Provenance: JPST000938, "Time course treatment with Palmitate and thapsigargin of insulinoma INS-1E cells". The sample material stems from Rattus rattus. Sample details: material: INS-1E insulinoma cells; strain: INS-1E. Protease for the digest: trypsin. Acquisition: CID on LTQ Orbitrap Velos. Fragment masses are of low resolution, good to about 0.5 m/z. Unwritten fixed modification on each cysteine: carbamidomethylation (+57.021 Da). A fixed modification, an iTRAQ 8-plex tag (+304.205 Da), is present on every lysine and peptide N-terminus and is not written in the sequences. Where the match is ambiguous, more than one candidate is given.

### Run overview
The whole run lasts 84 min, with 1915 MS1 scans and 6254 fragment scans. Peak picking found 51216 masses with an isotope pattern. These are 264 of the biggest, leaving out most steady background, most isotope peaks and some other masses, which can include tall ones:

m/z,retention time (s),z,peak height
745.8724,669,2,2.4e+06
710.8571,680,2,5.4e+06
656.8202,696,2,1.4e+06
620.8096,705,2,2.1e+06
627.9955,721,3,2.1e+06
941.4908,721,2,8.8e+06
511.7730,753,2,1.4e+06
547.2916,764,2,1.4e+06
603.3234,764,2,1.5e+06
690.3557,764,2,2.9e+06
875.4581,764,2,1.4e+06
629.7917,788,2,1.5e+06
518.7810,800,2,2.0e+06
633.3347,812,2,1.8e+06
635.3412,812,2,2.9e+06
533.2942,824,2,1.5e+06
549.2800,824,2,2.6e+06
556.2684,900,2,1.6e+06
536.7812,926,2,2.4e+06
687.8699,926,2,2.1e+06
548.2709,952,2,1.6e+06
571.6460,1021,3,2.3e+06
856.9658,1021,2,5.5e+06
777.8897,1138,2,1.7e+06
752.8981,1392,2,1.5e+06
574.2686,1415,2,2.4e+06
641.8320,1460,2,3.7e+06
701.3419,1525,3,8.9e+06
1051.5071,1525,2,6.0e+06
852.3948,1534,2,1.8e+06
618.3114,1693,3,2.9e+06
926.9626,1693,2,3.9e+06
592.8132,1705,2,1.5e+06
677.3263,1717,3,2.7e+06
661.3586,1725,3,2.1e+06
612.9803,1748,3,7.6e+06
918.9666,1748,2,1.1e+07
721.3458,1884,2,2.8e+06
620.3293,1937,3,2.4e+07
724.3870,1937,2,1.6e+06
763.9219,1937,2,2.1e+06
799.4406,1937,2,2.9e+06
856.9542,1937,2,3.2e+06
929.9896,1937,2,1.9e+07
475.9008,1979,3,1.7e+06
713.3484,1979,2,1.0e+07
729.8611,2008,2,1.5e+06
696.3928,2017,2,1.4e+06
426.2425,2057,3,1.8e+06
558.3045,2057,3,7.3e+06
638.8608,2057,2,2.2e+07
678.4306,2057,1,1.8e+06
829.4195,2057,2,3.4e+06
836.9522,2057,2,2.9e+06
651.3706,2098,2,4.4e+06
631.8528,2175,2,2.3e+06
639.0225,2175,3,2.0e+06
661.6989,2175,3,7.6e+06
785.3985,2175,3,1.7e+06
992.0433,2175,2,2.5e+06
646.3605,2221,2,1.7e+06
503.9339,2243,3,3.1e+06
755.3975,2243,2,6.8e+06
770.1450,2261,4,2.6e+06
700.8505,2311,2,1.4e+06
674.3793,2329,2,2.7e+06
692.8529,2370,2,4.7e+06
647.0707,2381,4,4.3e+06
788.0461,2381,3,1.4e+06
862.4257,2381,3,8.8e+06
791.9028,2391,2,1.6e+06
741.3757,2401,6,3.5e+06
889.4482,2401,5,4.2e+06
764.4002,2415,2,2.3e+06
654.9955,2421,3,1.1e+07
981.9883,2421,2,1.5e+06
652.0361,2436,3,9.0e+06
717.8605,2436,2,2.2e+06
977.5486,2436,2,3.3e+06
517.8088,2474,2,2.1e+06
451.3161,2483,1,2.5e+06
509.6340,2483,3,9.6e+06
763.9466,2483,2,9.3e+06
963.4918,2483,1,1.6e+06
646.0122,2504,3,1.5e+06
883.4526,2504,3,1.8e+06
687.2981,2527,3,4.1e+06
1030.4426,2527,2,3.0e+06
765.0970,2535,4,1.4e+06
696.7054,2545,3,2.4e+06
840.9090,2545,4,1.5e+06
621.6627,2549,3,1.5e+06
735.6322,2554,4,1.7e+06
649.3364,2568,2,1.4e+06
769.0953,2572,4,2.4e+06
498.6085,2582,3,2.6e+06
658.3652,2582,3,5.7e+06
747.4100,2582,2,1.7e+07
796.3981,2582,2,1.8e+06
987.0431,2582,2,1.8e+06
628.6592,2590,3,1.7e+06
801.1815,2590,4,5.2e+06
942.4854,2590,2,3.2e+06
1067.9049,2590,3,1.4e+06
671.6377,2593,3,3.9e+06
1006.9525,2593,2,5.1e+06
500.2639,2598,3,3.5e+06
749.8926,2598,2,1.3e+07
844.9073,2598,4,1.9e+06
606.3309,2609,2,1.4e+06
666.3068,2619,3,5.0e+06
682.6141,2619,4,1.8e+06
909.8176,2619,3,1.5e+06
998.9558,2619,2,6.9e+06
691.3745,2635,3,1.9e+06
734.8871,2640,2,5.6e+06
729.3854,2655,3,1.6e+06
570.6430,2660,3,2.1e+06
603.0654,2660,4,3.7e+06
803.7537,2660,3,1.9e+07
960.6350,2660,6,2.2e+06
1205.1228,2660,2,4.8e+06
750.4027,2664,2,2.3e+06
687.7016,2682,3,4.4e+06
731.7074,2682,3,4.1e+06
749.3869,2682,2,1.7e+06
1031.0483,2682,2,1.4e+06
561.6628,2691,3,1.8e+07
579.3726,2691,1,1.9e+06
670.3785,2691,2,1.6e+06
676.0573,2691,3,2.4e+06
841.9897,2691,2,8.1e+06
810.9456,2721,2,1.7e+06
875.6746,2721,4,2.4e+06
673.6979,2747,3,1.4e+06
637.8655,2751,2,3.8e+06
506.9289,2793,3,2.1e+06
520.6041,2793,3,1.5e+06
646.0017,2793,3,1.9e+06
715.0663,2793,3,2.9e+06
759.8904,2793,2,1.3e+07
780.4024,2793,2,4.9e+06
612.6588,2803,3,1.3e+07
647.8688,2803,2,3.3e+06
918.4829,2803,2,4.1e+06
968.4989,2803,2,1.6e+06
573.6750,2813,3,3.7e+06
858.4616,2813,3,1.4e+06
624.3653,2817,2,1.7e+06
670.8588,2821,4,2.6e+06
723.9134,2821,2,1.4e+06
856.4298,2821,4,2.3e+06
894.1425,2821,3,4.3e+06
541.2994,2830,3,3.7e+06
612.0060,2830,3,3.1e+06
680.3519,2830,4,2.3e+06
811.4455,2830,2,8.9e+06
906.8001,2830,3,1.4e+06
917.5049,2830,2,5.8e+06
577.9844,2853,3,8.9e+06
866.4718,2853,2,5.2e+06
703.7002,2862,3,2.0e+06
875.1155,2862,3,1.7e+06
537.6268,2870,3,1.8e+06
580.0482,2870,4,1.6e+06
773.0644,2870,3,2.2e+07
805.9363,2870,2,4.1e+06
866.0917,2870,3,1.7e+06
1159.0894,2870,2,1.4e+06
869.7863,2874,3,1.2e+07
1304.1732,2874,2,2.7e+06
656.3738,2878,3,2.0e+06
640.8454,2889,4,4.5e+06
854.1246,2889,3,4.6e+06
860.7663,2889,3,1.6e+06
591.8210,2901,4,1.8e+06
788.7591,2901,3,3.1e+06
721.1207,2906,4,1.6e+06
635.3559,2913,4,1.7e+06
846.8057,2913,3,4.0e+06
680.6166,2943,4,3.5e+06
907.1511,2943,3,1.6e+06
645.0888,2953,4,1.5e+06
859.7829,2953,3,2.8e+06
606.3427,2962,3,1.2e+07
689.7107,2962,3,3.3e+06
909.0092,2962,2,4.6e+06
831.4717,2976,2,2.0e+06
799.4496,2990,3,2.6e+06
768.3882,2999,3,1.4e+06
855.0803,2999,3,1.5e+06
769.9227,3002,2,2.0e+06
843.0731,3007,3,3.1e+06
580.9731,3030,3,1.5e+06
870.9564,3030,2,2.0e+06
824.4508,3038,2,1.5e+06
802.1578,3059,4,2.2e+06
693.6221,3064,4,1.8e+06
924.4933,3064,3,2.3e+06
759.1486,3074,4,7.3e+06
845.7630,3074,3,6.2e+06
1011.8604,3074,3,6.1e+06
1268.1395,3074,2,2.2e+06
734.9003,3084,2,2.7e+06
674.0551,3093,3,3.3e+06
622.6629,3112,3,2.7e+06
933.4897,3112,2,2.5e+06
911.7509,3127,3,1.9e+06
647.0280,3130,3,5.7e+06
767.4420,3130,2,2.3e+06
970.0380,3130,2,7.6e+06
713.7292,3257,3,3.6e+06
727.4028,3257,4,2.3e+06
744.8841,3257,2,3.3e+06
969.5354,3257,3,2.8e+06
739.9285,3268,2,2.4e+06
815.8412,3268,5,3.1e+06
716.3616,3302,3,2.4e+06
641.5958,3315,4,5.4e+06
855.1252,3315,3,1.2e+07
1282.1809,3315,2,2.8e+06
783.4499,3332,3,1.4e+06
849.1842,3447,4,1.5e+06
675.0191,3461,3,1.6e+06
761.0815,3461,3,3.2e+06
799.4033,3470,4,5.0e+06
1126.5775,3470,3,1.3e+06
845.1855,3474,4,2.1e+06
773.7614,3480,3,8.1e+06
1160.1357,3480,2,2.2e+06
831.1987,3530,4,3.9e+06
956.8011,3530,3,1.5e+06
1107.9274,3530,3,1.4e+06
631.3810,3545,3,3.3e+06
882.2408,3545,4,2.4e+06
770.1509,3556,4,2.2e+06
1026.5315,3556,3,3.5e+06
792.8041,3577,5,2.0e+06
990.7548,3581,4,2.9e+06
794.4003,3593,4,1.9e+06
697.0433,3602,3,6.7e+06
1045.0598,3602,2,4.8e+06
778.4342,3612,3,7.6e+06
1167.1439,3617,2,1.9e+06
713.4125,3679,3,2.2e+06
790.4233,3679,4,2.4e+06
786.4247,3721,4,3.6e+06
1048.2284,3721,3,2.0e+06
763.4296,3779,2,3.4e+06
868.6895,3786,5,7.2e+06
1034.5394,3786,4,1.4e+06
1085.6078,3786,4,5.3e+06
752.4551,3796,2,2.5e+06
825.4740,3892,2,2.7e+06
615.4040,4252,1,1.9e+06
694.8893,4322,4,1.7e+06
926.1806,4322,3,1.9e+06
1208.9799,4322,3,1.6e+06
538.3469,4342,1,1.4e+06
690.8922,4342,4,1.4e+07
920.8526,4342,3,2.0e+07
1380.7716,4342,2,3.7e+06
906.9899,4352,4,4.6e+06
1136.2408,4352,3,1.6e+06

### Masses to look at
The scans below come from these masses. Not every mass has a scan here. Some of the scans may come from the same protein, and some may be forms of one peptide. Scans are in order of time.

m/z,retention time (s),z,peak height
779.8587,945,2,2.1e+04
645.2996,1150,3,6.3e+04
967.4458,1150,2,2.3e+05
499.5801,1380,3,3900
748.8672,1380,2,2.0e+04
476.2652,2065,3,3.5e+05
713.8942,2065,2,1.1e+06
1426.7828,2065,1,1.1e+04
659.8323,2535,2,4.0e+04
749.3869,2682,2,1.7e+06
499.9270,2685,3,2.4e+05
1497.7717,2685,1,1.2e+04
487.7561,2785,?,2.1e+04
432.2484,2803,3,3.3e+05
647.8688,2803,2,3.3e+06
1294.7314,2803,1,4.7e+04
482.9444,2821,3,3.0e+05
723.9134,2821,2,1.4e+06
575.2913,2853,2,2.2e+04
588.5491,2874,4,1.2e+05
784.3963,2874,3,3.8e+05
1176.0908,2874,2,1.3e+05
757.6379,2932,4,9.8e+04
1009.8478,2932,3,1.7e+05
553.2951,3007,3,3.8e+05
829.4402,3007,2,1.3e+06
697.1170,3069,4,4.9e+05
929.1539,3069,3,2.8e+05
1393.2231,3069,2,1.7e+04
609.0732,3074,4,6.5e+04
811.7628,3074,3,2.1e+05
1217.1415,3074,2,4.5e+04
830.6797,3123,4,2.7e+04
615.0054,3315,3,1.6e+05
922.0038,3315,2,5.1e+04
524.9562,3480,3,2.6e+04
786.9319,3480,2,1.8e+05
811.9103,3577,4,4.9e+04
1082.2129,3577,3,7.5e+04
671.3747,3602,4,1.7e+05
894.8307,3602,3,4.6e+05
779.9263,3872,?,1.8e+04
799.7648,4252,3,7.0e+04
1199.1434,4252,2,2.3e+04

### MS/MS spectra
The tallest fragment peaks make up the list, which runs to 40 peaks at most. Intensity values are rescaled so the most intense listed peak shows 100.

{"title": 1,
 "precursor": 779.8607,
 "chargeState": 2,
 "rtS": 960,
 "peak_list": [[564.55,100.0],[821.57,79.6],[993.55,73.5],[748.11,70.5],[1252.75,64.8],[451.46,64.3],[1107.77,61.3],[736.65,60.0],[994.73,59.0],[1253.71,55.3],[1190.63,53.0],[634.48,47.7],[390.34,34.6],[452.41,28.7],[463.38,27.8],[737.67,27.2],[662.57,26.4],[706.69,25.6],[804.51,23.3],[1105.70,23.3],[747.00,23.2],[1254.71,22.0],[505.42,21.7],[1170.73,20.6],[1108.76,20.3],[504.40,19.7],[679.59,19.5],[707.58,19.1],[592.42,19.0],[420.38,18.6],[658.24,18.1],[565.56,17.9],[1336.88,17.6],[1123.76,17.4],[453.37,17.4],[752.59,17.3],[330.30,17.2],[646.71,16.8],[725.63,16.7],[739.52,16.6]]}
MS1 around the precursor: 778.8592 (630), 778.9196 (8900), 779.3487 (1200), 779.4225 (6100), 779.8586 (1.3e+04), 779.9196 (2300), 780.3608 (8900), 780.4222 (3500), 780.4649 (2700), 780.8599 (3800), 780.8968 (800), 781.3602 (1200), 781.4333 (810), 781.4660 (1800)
Likeliest peptide: M[Oxidation]LCAEEDQSR, probability 99%
Fragment ions: 390.34 -> y(3), 505.42 -> y(4), 634.48 -> y(5), 1107.77 -> y(9), 452.41 -> b(1), 725.63 -> b(3), 1108.76 -> y(9) iso1

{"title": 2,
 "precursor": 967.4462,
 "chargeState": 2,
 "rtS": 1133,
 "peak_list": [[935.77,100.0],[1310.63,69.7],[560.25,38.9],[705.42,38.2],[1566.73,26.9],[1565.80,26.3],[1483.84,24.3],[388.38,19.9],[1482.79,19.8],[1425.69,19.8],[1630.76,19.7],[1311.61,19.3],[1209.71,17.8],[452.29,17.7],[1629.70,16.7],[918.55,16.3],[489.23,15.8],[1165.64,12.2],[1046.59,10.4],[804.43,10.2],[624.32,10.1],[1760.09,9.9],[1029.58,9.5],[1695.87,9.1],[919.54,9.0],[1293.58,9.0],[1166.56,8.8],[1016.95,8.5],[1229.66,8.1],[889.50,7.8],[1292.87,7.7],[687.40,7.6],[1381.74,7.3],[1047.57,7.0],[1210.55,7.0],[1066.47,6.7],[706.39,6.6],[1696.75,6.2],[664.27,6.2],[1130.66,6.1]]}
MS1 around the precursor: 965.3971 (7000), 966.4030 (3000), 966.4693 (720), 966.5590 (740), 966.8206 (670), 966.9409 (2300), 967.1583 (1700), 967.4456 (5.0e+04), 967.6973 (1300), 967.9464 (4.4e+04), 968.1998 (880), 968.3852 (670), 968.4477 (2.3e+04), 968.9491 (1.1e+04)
Likeliest peptide: M[Oxidation]GDTYQNVSENAER, probability 99%
Fragment ions: 489.23 -> y(4), 705.42 -> y(6), 804.43 -> y(7), 918.55 -> y(8), 1046.59 -> y(9), 1209.71 -> y(10), 1310.63 -> y(11), 1425.69 -> y(12), 1482.79 -> y(13), 452.29 -> b(1), 624.32 -> b(3), 1130.66 -> b(7), 1229.66 -> b(8), 1630.76 -> b(12), 687.40 -> y(6)-H2O, 1029.58 -> y(9)-NH3, 1293.58 -> y(11)-NH3, 706.39 -> y(6) iso1, 919.54 -> y(8) iso1, 1047.57 -> y(9) iso1, 1210.55 -> y(10) iso1, 1311.61 -> y(11) iso1

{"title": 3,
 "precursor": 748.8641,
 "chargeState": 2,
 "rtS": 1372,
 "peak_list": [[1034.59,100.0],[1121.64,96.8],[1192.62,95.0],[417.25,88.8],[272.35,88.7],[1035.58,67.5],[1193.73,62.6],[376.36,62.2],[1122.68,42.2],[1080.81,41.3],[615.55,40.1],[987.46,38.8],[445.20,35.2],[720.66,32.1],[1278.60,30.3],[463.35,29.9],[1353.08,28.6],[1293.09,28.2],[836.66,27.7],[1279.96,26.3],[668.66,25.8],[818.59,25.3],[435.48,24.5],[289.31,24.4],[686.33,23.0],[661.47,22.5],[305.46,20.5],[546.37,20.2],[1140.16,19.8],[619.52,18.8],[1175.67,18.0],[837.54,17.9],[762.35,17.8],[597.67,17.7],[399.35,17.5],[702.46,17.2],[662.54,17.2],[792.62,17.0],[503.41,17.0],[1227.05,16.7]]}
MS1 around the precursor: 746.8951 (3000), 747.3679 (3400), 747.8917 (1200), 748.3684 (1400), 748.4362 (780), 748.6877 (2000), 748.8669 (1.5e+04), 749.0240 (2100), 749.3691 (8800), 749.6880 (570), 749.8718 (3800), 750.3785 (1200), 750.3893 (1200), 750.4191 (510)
Likeliest peptide: ASPFEEDQNR, probability 95%
Fragment ions: 289.31 -> y(2), 417.25 -> y(3), 661.47 -> y(5), 1034.59 -> y(8), 1121.64 -> y(9), 376.36 -> b(1), 463.35 -> b(2), 836.66 -> b(5), 399.35 -> y(3)-H2O, 818.59 -> b(5)-H2O, 435.48 -> a(2), 837.54 -> b(5) iso1, 1035.58 -> y(8) iso1, 1122.68 -> y(9) iso1

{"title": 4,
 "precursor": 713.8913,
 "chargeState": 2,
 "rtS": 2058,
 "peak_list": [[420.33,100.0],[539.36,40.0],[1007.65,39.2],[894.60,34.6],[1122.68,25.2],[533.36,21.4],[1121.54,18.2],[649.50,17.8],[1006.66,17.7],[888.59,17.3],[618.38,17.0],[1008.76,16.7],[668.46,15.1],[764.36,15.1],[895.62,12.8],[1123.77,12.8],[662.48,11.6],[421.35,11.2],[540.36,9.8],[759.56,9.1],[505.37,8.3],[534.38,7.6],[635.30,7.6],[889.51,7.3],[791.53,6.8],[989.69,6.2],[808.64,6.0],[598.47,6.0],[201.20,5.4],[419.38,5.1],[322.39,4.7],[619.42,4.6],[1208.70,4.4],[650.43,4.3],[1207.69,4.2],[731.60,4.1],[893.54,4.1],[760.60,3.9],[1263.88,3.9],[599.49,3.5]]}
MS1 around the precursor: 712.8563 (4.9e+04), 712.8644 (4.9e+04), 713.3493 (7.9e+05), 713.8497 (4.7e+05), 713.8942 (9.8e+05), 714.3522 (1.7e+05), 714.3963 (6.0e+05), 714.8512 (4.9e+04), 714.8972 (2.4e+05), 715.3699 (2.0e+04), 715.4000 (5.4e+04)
Likeliest peptide: DLPEEPAPVR, probability 90%
Fragment ions: 539.36 -> y(5), 668.46 -> y(6), 894.60 -> y(8), 1007.65 -> y(9), 420.33 -> b(1), 533.36 -> b(2), 759.56 -> b(4), 888.59 -> b(5), 989.69 -> y(9)-H2O, 505.37 -> a(2), 731.60 -> a(4), 421.35 -> b(1) iso1, 534.38 -> b(2) iso1, 540.36 -> y(5) iso1, 760.60 -> b(4) iso1, 889.51 -> b(5) iso1, 895.62 -> y(8) iso1, 1008.76 -> y(9) iso1

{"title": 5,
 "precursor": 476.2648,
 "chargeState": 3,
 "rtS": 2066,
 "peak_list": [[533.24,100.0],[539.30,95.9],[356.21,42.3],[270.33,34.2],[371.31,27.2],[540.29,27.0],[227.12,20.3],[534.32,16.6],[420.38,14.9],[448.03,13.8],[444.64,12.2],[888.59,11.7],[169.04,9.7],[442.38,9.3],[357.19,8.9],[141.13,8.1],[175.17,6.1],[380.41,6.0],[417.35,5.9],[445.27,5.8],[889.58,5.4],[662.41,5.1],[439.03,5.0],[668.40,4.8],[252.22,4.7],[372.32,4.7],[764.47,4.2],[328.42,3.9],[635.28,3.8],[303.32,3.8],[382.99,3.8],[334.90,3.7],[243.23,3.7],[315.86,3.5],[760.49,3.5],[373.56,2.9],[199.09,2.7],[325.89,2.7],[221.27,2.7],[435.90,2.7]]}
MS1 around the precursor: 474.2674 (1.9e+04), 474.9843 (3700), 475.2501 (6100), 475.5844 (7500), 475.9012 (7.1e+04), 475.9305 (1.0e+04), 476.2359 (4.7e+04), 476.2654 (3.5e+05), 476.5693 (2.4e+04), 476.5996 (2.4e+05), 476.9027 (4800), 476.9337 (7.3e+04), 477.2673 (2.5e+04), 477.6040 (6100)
Same neutral mass as scan 4, in a different charge state and at about the same time. Recurring here: that scan's b(1), b(2), b(5), y(5) and y(6).
Likeliest peptide: DLPEEPAPVR, probability 99%
Fragment ions: 175.17 -> y(1), 371.31 -> y(3), 442.38 -> y(4), 539.30 -> y(5), 270.33 -> y(5)++, 668.40 -> y(6), 334.90 -> y(6)++, 448.03 -> y(8)++, 420.38 -> b(1), 533.24 -> b(2), 888.59 -> b(5), 444.64 -> b(5)++, 435.90 -> b(5)-H2O++, 372.32 -> y(3) iso1, 534.32 -> b(2) iso1, 540.29 -> y(5) iso1, 889.58 -> b(5) iso1

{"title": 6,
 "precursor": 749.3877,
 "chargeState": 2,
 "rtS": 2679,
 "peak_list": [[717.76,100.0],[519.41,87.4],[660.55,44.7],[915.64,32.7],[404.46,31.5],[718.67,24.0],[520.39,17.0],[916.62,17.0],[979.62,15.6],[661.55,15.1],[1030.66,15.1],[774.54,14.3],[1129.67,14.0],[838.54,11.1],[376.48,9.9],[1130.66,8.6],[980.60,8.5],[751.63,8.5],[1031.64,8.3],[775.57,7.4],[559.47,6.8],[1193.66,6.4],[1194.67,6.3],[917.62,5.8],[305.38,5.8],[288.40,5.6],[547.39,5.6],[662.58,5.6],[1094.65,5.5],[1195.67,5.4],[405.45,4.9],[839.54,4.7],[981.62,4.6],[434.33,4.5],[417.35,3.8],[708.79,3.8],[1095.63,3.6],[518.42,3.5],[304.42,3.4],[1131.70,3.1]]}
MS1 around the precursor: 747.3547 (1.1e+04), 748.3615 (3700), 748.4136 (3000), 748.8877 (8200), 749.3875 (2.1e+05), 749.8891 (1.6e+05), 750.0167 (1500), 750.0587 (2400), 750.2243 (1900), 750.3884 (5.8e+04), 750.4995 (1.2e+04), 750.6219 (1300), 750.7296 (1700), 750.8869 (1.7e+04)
Likeliest peptide: VDGM[Oxidation]DILCVR, probability 99%
Fragment ions: 434.33 -> y(3), 547.39 -> y(4), 660.55 -> y(5), 979.62 -> y(8), 1094.65 -> y(9), 404.46 -> b(1), 519.41 -> b(2), 838.54 -> b(5), 417.35 -> y(3)-NH3, 559.47 -> b(3)-NH3, 376.48 -> a(1), 405.45 -> b(1) iso1, 520.39 -> b(2) iso1, 661.55 -> y(5) iso1, 839.54 -> b(5) iso1, 980.60 -> y(8) iso1, 1095.63 -> y(9) iso1

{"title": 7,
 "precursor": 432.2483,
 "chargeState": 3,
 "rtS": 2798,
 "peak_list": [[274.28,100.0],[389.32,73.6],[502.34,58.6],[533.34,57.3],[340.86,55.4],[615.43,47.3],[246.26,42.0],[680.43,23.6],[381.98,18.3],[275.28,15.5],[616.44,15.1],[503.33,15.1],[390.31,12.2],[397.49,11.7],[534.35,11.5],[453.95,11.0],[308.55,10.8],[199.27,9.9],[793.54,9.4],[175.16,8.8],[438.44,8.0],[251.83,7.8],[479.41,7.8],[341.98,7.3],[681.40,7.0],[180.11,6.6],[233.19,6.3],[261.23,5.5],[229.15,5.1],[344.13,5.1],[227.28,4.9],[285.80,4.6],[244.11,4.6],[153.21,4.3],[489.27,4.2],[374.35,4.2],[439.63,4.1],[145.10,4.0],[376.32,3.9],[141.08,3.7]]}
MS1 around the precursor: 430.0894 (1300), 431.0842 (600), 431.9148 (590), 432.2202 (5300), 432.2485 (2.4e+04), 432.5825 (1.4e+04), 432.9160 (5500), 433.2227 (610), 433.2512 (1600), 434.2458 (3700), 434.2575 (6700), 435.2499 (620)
Likeliest peptide: DIM[Oxidation]LIDVR, probability 99%
Fragment ions: 175.16 -> y(1), 274.28 -> y(2), 389.32 -> y(3), 502.34 -> y(4), 251.83 -> y(4)++, 615.43 -> y(5), 308.55 -> y(5)++, 381.98 -> y(6)++, 438.44 -> y(7)++, 533.34 -> b(2), 680.43 -> b(3), 340.86 -> b(3)++, 793.54 -> b(4), 397.49 -> b(4)++, 453.95 -> b(5)++, 390.31 -> y(3) iso1, 503.33 -> y(4) iso1, 534.35 -> b(2) iso1, 616.44 -> y(5) iso1, 681.40 -> b(3) iso1

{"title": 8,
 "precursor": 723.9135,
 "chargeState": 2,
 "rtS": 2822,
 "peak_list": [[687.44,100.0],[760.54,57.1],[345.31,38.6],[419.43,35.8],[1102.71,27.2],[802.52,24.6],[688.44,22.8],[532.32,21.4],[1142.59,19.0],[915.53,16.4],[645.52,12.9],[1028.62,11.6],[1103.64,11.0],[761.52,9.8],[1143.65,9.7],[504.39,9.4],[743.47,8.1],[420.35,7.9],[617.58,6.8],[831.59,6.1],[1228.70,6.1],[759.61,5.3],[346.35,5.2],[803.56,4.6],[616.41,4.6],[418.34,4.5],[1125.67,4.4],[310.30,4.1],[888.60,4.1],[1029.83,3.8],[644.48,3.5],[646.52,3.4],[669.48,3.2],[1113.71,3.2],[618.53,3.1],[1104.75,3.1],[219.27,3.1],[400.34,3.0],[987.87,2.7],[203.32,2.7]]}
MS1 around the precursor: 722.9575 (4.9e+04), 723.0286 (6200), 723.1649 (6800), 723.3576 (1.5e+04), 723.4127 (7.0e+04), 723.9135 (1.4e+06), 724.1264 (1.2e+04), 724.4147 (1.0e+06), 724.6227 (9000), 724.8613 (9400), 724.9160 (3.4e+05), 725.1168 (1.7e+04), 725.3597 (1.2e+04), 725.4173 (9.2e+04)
Likeliest peptide: NLIDAGVDGLR, probability 99%
Fragment ions: 345.31 -> y(3), 616.41 -> y(6), 687.44 -> y(7), 802.52 -> y(8), 915.53 -> y(9), 1028.62 -> y(10), 419.43 -> b(1), 532.32 -> b(2), 645.52 -> b(3), 760.54 -> b(4), 831.59 -> b(5), 888.60 -> b(6), 1102.71 -> b(8), 669.48 -> y(7)-H2O, 743.47 -> b(4)-NH3, 1142.59 -> b(9)-NH3, 504.39 -> a(2), 617.58 -> a(3), 420.35 -> b(1) iso1, 646.52 -> b(3) iso1, 688.44 -> y(7) iso1, 761.52 -> b(4) iso1, 1103.64 -> b(8) iso1, 1143.65 -> b(9)-NH3 iso1

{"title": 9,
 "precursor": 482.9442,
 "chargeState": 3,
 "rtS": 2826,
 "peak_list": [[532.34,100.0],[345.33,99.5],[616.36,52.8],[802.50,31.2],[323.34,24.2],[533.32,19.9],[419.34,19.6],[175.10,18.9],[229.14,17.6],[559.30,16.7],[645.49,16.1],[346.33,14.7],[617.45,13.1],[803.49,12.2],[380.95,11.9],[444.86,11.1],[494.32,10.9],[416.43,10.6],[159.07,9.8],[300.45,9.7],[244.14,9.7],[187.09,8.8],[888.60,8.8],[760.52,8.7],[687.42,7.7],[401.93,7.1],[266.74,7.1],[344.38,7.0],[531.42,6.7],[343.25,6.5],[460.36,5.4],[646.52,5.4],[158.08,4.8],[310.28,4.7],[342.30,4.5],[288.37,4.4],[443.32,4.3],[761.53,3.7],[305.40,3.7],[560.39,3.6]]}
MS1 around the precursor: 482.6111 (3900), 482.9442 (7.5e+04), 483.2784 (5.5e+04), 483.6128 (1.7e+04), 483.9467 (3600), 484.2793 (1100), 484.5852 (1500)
Same neutral mass as scan 8, at another charge and at about the same time. Shared peaks include scan 8's b(2), b(3), b(4), b(6), y(3), y(6), y(7) and y(8).
Likeliest peptide: NLIDAGVDGLR, probability 99%
Fragment ions: 175.10 -> y(1), 288.37 -> y(2), 345.33 -> y(3), 460.36 -> y(4), 559.30 -> y(5), 616.36 -> y(6), 687.42 -> y(7), 344.38 -> y(7)++, 802.50 -> y(8), 401.93 -> y(8)++, 419.34 -> b(1), 532.34 -> b(2), 266.74 -> b(2)++, 645.49 -> b(3), 323.34 -> b(3)++, 760.52 -> b(4), 380.95 -> b(4)++, 416.43 -> b(5)++, 888.60 -> b(6), 444.86 -> b(6)++, 494.32 -> b(7)++, 158.08 -> y(1)-NH3, 443.32 -> y(4)-NH3, 533.32 -> b(2) iso1, 560.39 -> y(5) iso1, 646.52 -> b(3) iso1, 761.53 -> b(4) iso1, 803.49 -> y(8) iso1

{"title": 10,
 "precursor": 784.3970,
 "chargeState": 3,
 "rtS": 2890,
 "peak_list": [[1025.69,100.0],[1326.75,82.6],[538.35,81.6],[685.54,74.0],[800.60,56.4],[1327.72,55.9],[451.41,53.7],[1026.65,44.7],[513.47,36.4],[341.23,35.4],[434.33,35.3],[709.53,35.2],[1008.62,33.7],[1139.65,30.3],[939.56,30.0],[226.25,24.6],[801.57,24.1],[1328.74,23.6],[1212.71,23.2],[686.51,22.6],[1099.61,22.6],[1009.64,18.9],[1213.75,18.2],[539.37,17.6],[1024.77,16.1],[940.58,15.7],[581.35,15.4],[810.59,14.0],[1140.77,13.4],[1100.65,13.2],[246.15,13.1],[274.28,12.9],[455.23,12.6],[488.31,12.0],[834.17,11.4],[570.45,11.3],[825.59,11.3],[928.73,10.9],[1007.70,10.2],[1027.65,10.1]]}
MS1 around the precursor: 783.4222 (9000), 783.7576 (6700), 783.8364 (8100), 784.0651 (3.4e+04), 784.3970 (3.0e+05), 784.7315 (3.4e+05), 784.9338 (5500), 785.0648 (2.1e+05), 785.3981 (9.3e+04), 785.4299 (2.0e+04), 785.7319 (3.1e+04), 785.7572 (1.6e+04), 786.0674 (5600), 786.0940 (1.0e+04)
Likeliest peptide: EFGATECINPQDFSK, probability 99%
Fragment ions: 451.41 -> y(1), 226.25 -> y(1)++, 538.35 -> y(2), 685.54 -> y(3), 800.60 -> y(4), 928.73 -> y(5), 1025.69 -> y(6), 513.47 -> y(6)++, 1139.65 -> y(7), 570.45 -> y(7)++, 434.33 -> b(1), 581.35 -> b(2), 709.53 -> b(4), 810.59 -> b(5), 939.56 -> b(6), 1099.61 -> b(7), 1212.71 -> b(8), 1326.75 -> b(9), 834.17 -> b(12)++, 1007.70 -> y(6)-H2O, 1008.62 -> y(6)-NH3, 539.37 -> y(2) iso1, 686.51 -> y(3) iso1, 801.57 -> y(4) iso1, 940.58 -> b(6) iso1, 1009.64 -> y(6)-NH3 iso1, 1026.65 -> y(6) iso1, 1100.65 -> b(7) iso1, 1140.77 -> y(7) iso1, 1213.75 -> b(8) iso1, 1327.72 -> b(9) iso1

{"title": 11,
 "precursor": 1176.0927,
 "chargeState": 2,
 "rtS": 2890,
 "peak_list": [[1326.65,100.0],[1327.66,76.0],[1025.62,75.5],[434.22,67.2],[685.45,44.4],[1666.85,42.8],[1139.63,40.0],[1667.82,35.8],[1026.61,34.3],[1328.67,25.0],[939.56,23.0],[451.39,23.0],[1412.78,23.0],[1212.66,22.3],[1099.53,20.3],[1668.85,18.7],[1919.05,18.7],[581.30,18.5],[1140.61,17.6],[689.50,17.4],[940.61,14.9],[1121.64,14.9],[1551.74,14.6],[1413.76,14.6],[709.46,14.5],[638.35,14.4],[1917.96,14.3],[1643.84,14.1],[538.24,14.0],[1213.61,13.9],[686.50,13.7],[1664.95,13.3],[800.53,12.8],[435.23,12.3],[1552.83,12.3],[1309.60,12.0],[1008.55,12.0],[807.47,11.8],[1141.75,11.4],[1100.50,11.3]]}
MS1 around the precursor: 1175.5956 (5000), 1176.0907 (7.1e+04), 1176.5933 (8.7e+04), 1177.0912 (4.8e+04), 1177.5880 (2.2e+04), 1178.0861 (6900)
Same neutral mass as scan 10, in a different charge state and at about the same time. The peaks in common include scan 10's b(8), b(9), y(1), y(2), y(3), y(4), y(6) and y(7).
Likeliest peptide: EFGATECINPQDFSK, probability 99%
Fragment ions: 451.39 -> y(1), 538.24 -> y(2), 685.45 -> y(3), 800.53 -> y(4), 1025.62 -> y(6), 1139.63 -> y(7), 1412.78 -> y(9), 1917.96 -> y(14), 434.22 -> b(1), 581.30 -> b(2), 638.35 -> b(3), 709.46 -> b(4), 939.56 -> b(6), 1099.53 -> b(7), 1212.66 -> b(8), 1326.65 -> b(9), 1551.74 -> b(11), 1666.85 -> b(12), 1008.55 -> y(6)-NH3, 1121.64 -> y(7)-H2O, 1309.60 -> b(9)-NH3, 435.23 -> b(1) iso1, 686.50 -> y(3) iso1, 940.61 -> b(6) iso1, 1026.61 -> y(6) iso1, 1100.50 -> b(7) iso1, 1140.61 -> y(7) iso1, 1213.61 -> b(8) iso1, 1327.66 -> b(9) iso1, 1413.76 -> y(9) iso1, 1552.83 -> b(11) iso1, 1667.82 -> b(12) iso1, 1919.05 -> y(14) iso1

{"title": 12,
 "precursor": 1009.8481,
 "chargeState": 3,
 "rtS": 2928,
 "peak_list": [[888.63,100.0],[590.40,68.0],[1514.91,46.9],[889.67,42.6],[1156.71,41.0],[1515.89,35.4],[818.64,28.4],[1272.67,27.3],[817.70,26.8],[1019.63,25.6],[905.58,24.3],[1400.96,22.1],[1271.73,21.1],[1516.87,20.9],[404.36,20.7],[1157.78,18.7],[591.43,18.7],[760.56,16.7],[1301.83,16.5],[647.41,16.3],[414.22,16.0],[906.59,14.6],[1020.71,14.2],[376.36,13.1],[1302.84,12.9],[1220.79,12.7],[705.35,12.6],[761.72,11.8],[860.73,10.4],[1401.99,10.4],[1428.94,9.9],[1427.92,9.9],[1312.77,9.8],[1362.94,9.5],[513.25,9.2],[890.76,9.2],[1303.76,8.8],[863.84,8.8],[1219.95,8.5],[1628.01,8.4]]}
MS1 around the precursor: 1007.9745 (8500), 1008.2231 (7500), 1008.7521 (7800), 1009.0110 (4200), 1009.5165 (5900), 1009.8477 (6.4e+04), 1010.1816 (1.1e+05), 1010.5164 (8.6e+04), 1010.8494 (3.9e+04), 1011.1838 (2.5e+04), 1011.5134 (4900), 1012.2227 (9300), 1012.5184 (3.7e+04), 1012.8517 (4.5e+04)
Likeliest peptide: VGEGLGAPSNDVISGVDHNSLDSNLTR, probability 99%
Fragment ions: 590.40 -> y(5), 818.64 -> y(7), 905.58 -> y(8), 1019.63 -> y(9), 1156.71 -> y(10), 1271.73 -> y(11), 1514.91 -> y(14), 1628.01 -> y(15), 1312.77 -> y(26)++, 404.36 -> b(1), 647.41 -> b(4), 760.56 -> b(5), 817.70 -> b(6), 888.63 -> b(7), 1301.83 -> b(11), 1400.96 -> b(12), 376.36 -> a(1), 1219.95 -> y(24)++ or b(22)++, 591.43 -> y(5) iso1, 889.67 -> b(7) iso1, 906.59 -> y(8) iso1, 1020.71 -> y(9) iso1, 1157.78 -> y(10) iso1, 1302.84 -> b(11) iso1, 1401.99 -> b(12) iso1, 1515.89 -> y(14) iso1

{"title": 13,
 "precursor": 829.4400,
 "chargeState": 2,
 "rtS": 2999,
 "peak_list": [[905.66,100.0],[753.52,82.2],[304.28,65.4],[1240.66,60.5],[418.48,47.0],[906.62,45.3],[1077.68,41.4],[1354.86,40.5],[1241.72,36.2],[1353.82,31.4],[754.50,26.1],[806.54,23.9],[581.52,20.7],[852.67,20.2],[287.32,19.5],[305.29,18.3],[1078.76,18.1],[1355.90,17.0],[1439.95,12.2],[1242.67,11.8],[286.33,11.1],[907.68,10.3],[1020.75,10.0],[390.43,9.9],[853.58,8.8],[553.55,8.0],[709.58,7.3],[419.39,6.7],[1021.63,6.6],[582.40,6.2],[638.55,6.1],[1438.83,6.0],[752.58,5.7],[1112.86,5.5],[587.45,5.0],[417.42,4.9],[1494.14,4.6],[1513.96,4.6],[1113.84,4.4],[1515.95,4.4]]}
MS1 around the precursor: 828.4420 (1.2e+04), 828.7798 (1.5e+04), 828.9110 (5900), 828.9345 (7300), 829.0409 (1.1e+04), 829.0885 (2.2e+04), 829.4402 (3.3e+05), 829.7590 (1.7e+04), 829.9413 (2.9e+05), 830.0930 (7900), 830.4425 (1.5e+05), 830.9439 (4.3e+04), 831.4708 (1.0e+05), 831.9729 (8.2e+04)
Likeliest peptide: LYGDVPYIEER, probability 98%
Fragment ions: 304.28 -> y(2), 709.58 -> y(5), 806.54 -> y(6), 905.66 -> y(7), 1020.75 -> y(8), 1077.68 -> y(9), 1240.66 -> y(10), 418.48 -> b(1), 581.52 -> b(2), 638.55 -> b(3), 753.52 -> b(4), 852.67 -> b(5), 1112.86 -> b(7), 1354.86 -> b(9), 286.33 -> y(2)-H2O, 287.32 -> y(2)-NH3, 390.43 -> a(1), 553.55 -> a(2), 419.39 -> b(1) iso1, 582.40 -> b(2) iso1, 754.50 -> b(4) iso1, 853.58 -> b(5) iso1, 906.62 -> y(7) iso1, 1021.63 -> y(8) iso1, 1078.76 -> y(9) iso1, 1113.84 -> b(7) iso1, 1241.72 -> y(10) iso1, 1355.90 -> b(9) iso1

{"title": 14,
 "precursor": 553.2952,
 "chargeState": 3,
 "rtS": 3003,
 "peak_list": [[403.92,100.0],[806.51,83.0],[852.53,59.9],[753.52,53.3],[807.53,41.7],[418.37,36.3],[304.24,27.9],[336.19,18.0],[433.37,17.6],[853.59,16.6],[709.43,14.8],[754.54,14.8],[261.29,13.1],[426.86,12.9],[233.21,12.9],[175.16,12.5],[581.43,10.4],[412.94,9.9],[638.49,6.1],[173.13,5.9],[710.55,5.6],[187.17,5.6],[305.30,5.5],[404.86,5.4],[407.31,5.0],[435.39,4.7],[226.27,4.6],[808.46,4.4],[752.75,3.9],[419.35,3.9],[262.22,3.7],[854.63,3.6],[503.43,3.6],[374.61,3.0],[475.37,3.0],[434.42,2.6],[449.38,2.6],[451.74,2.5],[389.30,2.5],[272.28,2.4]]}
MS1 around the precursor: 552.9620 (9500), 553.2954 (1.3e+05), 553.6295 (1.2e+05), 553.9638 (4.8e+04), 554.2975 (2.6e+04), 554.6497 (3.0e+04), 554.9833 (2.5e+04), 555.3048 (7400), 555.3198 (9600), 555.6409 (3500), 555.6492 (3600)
Same neutral mass as scan 13, in a different charge state and at about the same time. Recurring here: scan 13's b(1), b(2), b(3), b(4), b(5), y(2), y(5) and y(6).
Likeliest peptide: LYGDVPYIEER, probability 99%
Fragment ions: 175.16 -> y(1), 304.24 -> y(2), 433.37 -> y(3), 709.43 -> y(5), 806.51 -> y(6), 403.92 -> y(6)++, 418.37 -> b(1), 581.43 -> b(2), 638.49 -> b(3), 753.52 -> b(4), 852.53 -> b(5), 426.86 -> b(5)++, 475.37 -> b(6)++, 419.35 -> b(1) iso1, 434.42 -> y(3) iso1, 710.55 -> y(5) iso1, 754.54 -> b(4) iso1, 807.53 -> y(6) iso1, 853.59 -> b(5) iso1

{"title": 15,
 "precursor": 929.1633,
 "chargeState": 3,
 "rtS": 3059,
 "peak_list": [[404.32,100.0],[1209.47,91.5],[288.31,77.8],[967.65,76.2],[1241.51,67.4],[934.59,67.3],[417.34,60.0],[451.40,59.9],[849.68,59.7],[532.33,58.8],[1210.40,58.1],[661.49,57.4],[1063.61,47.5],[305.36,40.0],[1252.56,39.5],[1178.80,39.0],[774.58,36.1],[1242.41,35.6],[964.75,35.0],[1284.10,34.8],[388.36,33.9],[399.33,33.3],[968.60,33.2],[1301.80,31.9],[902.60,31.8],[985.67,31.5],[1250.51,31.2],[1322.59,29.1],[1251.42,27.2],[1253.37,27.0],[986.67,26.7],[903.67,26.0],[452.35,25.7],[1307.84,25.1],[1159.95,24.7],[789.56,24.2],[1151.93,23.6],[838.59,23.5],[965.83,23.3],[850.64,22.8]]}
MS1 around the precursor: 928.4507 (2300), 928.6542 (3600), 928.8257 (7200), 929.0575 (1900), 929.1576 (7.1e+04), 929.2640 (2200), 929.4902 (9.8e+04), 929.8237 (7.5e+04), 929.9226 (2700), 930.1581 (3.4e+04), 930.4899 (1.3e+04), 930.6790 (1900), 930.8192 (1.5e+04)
Likeliest peptide: M[Oxidation]ESGIEPSVDLETLDERIK, probability 99%
Fragment ions: 451.40 -> y(1), 849.68 -> y(4), 964.75 -> y(5), 1178.80 -> y(7), 1307.84 -> y(8), 838.59 -> b(5), 967.65 -> b(6), 902.60 -> b(14)-H2O++, 850.64 -> y(4) iso1, 965.83 -> y(5) iso1, 968.60 -> b(6) iso1

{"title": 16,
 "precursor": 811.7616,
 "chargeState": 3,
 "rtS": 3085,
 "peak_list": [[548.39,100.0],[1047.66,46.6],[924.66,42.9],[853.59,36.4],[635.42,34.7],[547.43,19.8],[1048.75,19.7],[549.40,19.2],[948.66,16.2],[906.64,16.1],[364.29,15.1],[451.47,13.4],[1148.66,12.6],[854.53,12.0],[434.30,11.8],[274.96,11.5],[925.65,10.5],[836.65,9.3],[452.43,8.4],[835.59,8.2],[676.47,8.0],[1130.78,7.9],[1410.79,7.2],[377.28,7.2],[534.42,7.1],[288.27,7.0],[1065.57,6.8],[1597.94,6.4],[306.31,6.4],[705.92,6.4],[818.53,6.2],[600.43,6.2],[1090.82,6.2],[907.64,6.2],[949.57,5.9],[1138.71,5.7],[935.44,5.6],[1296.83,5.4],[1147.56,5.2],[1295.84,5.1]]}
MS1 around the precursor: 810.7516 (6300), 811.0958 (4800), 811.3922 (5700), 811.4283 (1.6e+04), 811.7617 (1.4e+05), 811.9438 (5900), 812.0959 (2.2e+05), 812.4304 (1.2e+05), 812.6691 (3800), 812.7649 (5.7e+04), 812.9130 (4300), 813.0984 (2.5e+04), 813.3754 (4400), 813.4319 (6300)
Likeliest peptide: EIEGSQVTFDVAW[Dioxidation]SPK, probability 90%
Fragment ions: 451.47 -> y(1), 548.39 -> y(2), 274.96 -> y(2)++, 635.42 -> y(3), 853.59 -> y(4), 924.66 -> y(5), 1138.71 -> y(7), 434.30 -> b(1), 547.43 -> b(2), 676.47 -> b(3), 948.66 -> b(6), 1047.66 -> b(7), 1148.66 -> b(8), 1295.84 -> b(9), 1410.79 -> b(10), 705.92 -> b(10)++, 835.59 -> y(4)-H2O, 836.65 -> y(4)-NH3, 906.64 -> y(5)-H2O, 1130.78 -> b(8)-H2O, 549.40 -> y(2) iso1, 854.53 -> y(4) iso1, 925.65 -> y(5) iso1, 949.57 -> b(6) iso1, 1048.75 -> b(7) iso1

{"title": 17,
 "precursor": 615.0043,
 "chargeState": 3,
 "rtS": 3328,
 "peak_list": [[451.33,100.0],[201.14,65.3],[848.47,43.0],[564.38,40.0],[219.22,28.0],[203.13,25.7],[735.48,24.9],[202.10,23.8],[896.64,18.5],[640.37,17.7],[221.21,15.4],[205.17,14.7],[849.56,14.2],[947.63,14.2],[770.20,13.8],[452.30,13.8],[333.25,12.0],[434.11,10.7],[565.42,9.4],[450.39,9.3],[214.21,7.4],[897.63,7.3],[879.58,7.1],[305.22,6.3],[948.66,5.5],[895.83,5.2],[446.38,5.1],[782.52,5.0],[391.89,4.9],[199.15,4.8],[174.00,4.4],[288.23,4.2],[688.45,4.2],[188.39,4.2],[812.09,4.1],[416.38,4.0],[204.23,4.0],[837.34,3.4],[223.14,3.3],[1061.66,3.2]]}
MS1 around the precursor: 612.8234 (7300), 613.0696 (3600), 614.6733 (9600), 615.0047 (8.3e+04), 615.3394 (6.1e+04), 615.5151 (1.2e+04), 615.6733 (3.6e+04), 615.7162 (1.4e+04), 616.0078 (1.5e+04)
Likeliest peptide: EADDIVNW[Dioxidation]LK, probability 90%
Fragment ions: 451.33 -> y(1), 564.38 -> y(2), 782.52 -> y(3), 391.89 -> y(3)++, 896.64 -> y(4), 434.11 -> b(1), 735.48 -> b(4), 848.47 -> b(5), 947.63 -> b(6), 1061.66 -> b(7), 640.37 -> b(8)++, 879.58 -> y(4)-NH3, 452.30 -> y(1) iso1, 565.42 -> y(2) iso1, 849.56 -> b(5) iso1, 897.63 -> y(4) iso1, 948.66 -> b(6) iso1

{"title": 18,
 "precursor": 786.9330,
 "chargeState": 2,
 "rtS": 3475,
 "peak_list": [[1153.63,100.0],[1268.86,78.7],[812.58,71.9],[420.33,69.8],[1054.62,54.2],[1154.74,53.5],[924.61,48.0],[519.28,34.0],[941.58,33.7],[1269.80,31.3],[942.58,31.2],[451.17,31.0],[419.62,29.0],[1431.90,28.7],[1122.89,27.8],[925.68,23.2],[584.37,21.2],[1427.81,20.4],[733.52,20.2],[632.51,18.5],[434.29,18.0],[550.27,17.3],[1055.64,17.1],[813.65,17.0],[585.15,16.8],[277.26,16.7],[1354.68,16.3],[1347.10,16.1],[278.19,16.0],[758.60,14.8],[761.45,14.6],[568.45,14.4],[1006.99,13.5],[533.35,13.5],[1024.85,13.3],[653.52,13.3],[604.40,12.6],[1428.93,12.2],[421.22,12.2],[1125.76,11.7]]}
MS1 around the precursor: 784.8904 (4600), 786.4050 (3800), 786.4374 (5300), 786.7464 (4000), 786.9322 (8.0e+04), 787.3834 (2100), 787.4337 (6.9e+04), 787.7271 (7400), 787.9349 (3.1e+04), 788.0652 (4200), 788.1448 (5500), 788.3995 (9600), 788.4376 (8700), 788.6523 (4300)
Likeliest peptide: DVLEYVVFER, probability 99%
Fragment ions: 451.17 -> y(3), 550.27 -> y(4), 812.58 -> y(6), 941.58 -> y(7), 1054.62 -> y(8), 1153.63 -> y(9), 420.33 -> b(1), 519.28 -> b(2), 632.51 -> b(3), 761.45 -> b(4), 924.61 -> b(5), 434.29 -> y(3)-NH3, 533.35 -> y(4)-NH3, 568.45 -> y(9)-H2O++, 604.40 -> a(3), 733.52 -> a(4), 421.22 -> b(1) iso1, 813.65 -> y(6) iso1, 925.68 -> b(5) iso1, 1055.64 -> y(8) iso1, 1154.74 -> y(9) iso1

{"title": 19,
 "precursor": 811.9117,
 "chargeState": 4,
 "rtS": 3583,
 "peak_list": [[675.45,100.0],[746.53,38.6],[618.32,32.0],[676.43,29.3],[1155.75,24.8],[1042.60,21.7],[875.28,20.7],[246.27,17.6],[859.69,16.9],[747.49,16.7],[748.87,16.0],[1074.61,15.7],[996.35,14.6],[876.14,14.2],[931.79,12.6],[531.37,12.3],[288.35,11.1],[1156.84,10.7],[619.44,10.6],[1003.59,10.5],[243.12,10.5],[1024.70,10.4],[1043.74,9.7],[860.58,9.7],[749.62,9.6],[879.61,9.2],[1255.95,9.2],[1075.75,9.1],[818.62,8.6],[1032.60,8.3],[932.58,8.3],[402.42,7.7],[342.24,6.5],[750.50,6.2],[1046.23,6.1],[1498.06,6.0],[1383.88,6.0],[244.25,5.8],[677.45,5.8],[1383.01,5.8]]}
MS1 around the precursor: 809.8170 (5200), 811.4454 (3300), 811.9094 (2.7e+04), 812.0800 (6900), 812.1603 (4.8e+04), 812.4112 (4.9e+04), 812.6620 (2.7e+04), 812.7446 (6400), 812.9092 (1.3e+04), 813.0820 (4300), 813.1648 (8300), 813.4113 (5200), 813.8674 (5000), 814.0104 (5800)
Likeliest peptide: IAEFGGYIVQNPGPDTYCVIAGSENIR, probability 99%
Fragment ions: 288.35 -> y(2), 402.42 -> y(3), 531.37 -> y(4), 618.32 -> y(5), 675.45 -> y(6), 746.53 -> y(7), 859.69 -> y(8), 1498.06 -> y(13), 749.62 -> y(13)++, 875.28 -> y(16)++, 996.35 -> y(18)++, 879.61 -> b(6), 1042.60 -> b(7), 1155.75 -> b(8), 1024.70 -> b(7)-H2O, 931.79 -> y(17)++ or b(15)++, 619.44 -> y(5) iso1, 676.43 -> y(6) iso1, 860.58 -> y(8) iso1, 1043.74 -> b(7) iso1, 1156.84 -> b(8) iso1

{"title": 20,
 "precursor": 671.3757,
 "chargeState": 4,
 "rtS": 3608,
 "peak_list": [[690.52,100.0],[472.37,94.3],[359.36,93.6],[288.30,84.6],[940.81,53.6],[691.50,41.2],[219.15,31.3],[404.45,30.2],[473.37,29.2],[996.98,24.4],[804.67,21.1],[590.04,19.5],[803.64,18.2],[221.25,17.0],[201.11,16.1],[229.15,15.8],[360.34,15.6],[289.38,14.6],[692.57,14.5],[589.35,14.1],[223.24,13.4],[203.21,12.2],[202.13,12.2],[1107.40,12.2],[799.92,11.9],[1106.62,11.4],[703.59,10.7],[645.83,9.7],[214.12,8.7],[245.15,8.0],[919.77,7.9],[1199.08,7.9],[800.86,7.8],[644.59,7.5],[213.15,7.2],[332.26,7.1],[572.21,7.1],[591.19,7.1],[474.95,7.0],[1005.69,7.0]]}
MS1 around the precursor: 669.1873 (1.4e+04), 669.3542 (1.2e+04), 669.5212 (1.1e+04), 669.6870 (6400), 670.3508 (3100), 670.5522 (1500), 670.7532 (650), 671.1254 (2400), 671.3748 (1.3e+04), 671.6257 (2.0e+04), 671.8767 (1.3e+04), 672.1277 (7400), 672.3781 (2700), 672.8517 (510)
Likeliest peptide: VKEVLLDEDDDLW[Dioxidation]IALR, probability 90%
Fragment ions: 288.30 -> y(2), 359.36 -> y(3), 472.37 -> y(4), 690.52 -> y(5), 803.64 -> y(6), 404.45 -> b(1), 703.59 -> b(7)++, 940.81 -> b(11)++, 996.98 -> b(12)++, 360.34 -> y(3) iso1, 473.37 -> y(4) iso1, 691.50 -> y(5) iso1

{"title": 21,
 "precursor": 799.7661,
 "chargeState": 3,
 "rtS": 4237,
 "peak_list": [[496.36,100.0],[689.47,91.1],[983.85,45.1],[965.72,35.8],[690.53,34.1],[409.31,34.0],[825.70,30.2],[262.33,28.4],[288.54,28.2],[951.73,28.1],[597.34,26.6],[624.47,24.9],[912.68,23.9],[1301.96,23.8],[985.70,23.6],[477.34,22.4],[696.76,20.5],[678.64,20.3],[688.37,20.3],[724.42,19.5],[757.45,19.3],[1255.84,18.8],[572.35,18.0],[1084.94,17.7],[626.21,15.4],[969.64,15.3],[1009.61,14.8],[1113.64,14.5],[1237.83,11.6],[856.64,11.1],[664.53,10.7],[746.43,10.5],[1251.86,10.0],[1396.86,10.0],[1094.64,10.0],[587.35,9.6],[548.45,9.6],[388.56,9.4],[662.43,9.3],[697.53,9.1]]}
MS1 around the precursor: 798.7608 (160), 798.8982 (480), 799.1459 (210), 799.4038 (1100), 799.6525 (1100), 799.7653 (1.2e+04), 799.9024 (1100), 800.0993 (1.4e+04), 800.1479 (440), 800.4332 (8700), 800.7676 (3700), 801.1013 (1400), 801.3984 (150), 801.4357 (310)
Likeliest peptide: VSVVPDEVATIASEVTSFSR, probability 99%
Fragment ions: 262.33 -> y(2), 409.31 -> y(3), 496.36 -> y(4), 597.34 -> y(5), 696.76 -> y(6), 825.70 -> y(7), 912.68 -> y(8), 983.85 -> y(9), 689.47 -> b(4), 1301.96 -> b(10), 951.73 -> b(16)++, 678.64 -> y(6)-H2O, 965.72 -> y(9)-H2O, 1251.86 -> y(12)-NH3, 626.21 -> y(12)-H2O++, 690.53 -> b(4) iso1

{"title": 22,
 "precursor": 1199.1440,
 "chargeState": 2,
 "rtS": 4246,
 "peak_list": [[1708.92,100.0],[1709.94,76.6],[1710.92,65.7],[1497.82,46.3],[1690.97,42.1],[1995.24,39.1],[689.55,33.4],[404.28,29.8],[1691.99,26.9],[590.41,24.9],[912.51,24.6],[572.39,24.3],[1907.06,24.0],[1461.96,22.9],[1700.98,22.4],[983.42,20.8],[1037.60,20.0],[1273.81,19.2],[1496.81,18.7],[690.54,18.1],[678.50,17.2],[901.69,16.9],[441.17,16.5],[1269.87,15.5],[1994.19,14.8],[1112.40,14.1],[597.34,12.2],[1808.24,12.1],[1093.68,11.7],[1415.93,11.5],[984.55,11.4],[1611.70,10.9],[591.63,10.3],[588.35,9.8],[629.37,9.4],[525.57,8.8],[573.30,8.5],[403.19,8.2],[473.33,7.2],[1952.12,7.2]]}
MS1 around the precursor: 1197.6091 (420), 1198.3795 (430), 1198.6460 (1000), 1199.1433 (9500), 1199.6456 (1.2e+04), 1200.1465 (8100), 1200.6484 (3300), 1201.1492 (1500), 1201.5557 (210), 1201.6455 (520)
The same neutral mass as scan 21, in a different charge state and at about the same time. Shared peaks include that scan's b(4), y(5), y(8) and y(9).
Likeliest peptide: VSVVPDEVATIASEVTSFSR, probability 90%
Fragment ions: 597.34 -> y(5), 912.51 -> y(8), 983.42 -> y(9), 1496.81 -> y(14), 1611.70 -> y(15), 1708.92 -> y(16), 1907.06 -> y(18), 1994.19 -> y(19), 404.28 -> b(1), 590.41 -> b(3), 689.55 -> b(4), 901.69 -> b(6), 678.50 -> y(6)-H2O, 473.33 -> b(2)-H2O, 572.39 -> b(3)-H2O, 1273.81 -> a(10), 573.30 -> b(3)-H2O iso1, 690.54 -> b(4) iso1, 984.55 -> y(9) iso1, 1709.94 -> y(16) iso1

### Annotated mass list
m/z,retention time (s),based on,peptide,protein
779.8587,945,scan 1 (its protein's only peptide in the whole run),M[Oxidation]LCAEEDQSR,Grb14 (rests on one peptide)
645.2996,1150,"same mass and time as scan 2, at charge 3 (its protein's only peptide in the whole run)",M[Oxidation]GDTYQNVSENAER,Trim21 (rests on one peptide)
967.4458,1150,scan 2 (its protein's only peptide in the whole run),M[Oxidation]GDTYQNVSENAER,Trim21 (rests on one peptide)
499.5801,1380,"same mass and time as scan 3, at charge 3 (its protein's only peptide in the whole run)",ASPFEEDQNR,Pum2 (rests on one peptide)
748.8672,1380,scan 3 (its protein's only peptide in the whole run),ASPFEEDQNR,Pum2 (rests on one peptide)
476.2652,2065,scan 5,DLPEEPAPVR,Lrpprc
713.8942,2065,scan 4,DLPEEPAPVR,Lrpprc
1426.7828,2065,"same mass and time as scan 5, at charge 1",DLPEEPAPVR,Lrpprc
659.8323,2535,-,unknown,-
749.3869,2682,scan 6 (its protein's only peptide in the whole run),VDGM[Oxidation]DILCVR,Pdha1 (rests on one peptide)
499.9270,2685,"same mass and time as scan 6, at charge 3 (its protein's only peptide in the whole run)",VDGM[Oxidation]DILCVR,Pdha1 (rests on one peptide)
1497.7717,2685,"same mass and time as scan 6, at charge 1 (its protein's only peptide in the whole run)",VDGM[Oxidation]DILCVR,Pdha1 (rests on one peptide)
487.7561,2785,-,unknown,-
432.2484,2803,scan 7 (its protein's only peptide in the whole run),DIM[Oxidation]LIDVR,Tstd3 (rests on one peptide)
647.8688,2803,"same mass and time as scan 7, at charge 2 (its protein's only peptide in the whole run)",DIM[Oxidation]LIDVR,Tstd3 (rests on one peptide)
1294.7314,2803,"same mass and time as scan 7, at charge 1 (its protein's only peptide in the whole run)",DIM[Oxidation]LIDVR,Tstd3 (rests on one peptide)
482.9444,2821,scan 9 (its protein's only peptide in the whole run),NLIDAGVDGLR,Impdh1 (rests on one peptide)
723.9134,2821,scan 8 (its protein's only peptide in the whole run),NLIDAGVDGLR,Impdh1 (rests on one peptide)
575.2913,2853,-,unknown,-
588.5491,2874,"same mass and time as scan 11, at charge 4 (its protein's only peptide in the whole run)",EFGATECINPQDFSK,Adh5 (rests on one peptide)
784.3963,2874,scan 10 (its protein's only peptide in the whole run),EFGATECINPQDFSK,Adh5 (rests on one peptide)
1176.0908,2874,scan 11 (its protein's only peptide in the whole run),EFGATECINPQDFSK,Adh5 (rests on one peptide)
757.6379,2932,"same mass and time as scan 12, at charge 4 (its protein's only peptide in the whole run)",VGEGLGAPSNDVISGVDHNSLDSNLTR,Prr12 (rests on one peptide)
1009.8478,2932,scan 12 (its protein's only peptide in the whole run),VGEGLGAPSNDVISGVDHNSLDSNLTR,Prr12 (rests on one peptide)
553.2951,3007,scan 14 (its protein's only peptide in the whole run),LYGDVPYIEER,Ctps2 (rests on one peptide)
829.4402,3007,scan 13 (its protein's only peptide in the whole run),LYGDVPYIEER,Ctps2 (rests on one peptide)
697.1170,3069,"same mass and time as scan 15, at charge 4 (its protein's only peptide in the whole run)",M[Oxidation]ESGIEPSVDLETLDERIK,Gid8 (rests on one peptide)
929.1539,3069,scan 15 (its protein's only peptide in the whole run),M[Oxidation]ESGIEPSVDLETLDERIK,Gid8 (rests on one peptide)
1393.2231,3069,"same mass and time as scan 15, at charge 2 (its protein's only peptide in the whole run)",M[Oxidation]ESGIEPSVDLETLDERIK,Gid8 (rests on one peptide)
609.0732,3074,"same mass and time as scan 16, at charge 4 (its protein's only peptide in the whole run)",EIEGSQVTFDVAW[Dioxidation]SPK,Ctbs (rests on one peptide)
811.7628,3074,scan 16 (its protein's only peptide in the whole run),EIEGSQVTFDVAW[Dioxidation]SPK,Ctbs (rests on one peptide)
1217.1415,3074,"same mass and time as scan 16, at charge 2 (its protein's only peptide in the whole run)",EIEGSQVTFDVAW[Dioxidation]SPK,Ctbs (rests on one peptide)
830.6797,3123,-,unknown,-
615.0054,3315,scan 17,EADDIVNW[Dioxidation]LK,P4hb
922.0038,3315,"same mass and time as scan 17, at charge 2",EADDIVNW[Dioxidation]LK,P4hb
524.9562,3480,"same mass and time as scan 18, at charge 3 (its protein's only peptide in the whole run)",DVLEYVVFER,Mrpl45 (rests on one peptide)
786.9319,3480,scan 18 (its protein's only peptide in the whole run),DVLEYVVFER,Mrpl45 (rests on one peptide)
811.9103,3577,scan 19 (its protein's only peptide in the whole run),IAEFGGYIVQNPGPDTYCVIAGSENIR,Lig4 (rests on one peptide)
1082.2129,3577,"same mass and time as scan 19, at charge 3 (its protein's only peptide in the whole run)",IAEFGGYIVQNPGPDTYCVIAGSENIR,Lig4 (rests on one peptide)
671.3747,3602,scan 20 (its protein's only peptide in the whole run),VKEVLLDEDDDLW[Dioxidation]IALR,Stxbp1 (rests on one peptide)
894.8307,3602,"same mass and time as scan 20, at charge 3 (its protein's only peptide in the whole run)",VKEVLLDEDDDLW[Dioxidation]IALR,Stxbp1 (rests on one peptide)
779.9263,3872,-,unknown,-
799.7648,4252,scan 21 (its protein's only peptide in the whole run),VSVVPDEVATIASEVTSFSR,FAD synthase (A6J6F7) (rests on one peptide)
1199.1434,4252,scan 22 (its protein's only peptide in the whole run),VSVVPDEVATIASEVTSFSR,FAD synthase (A6J6F7) (rests on one peptide)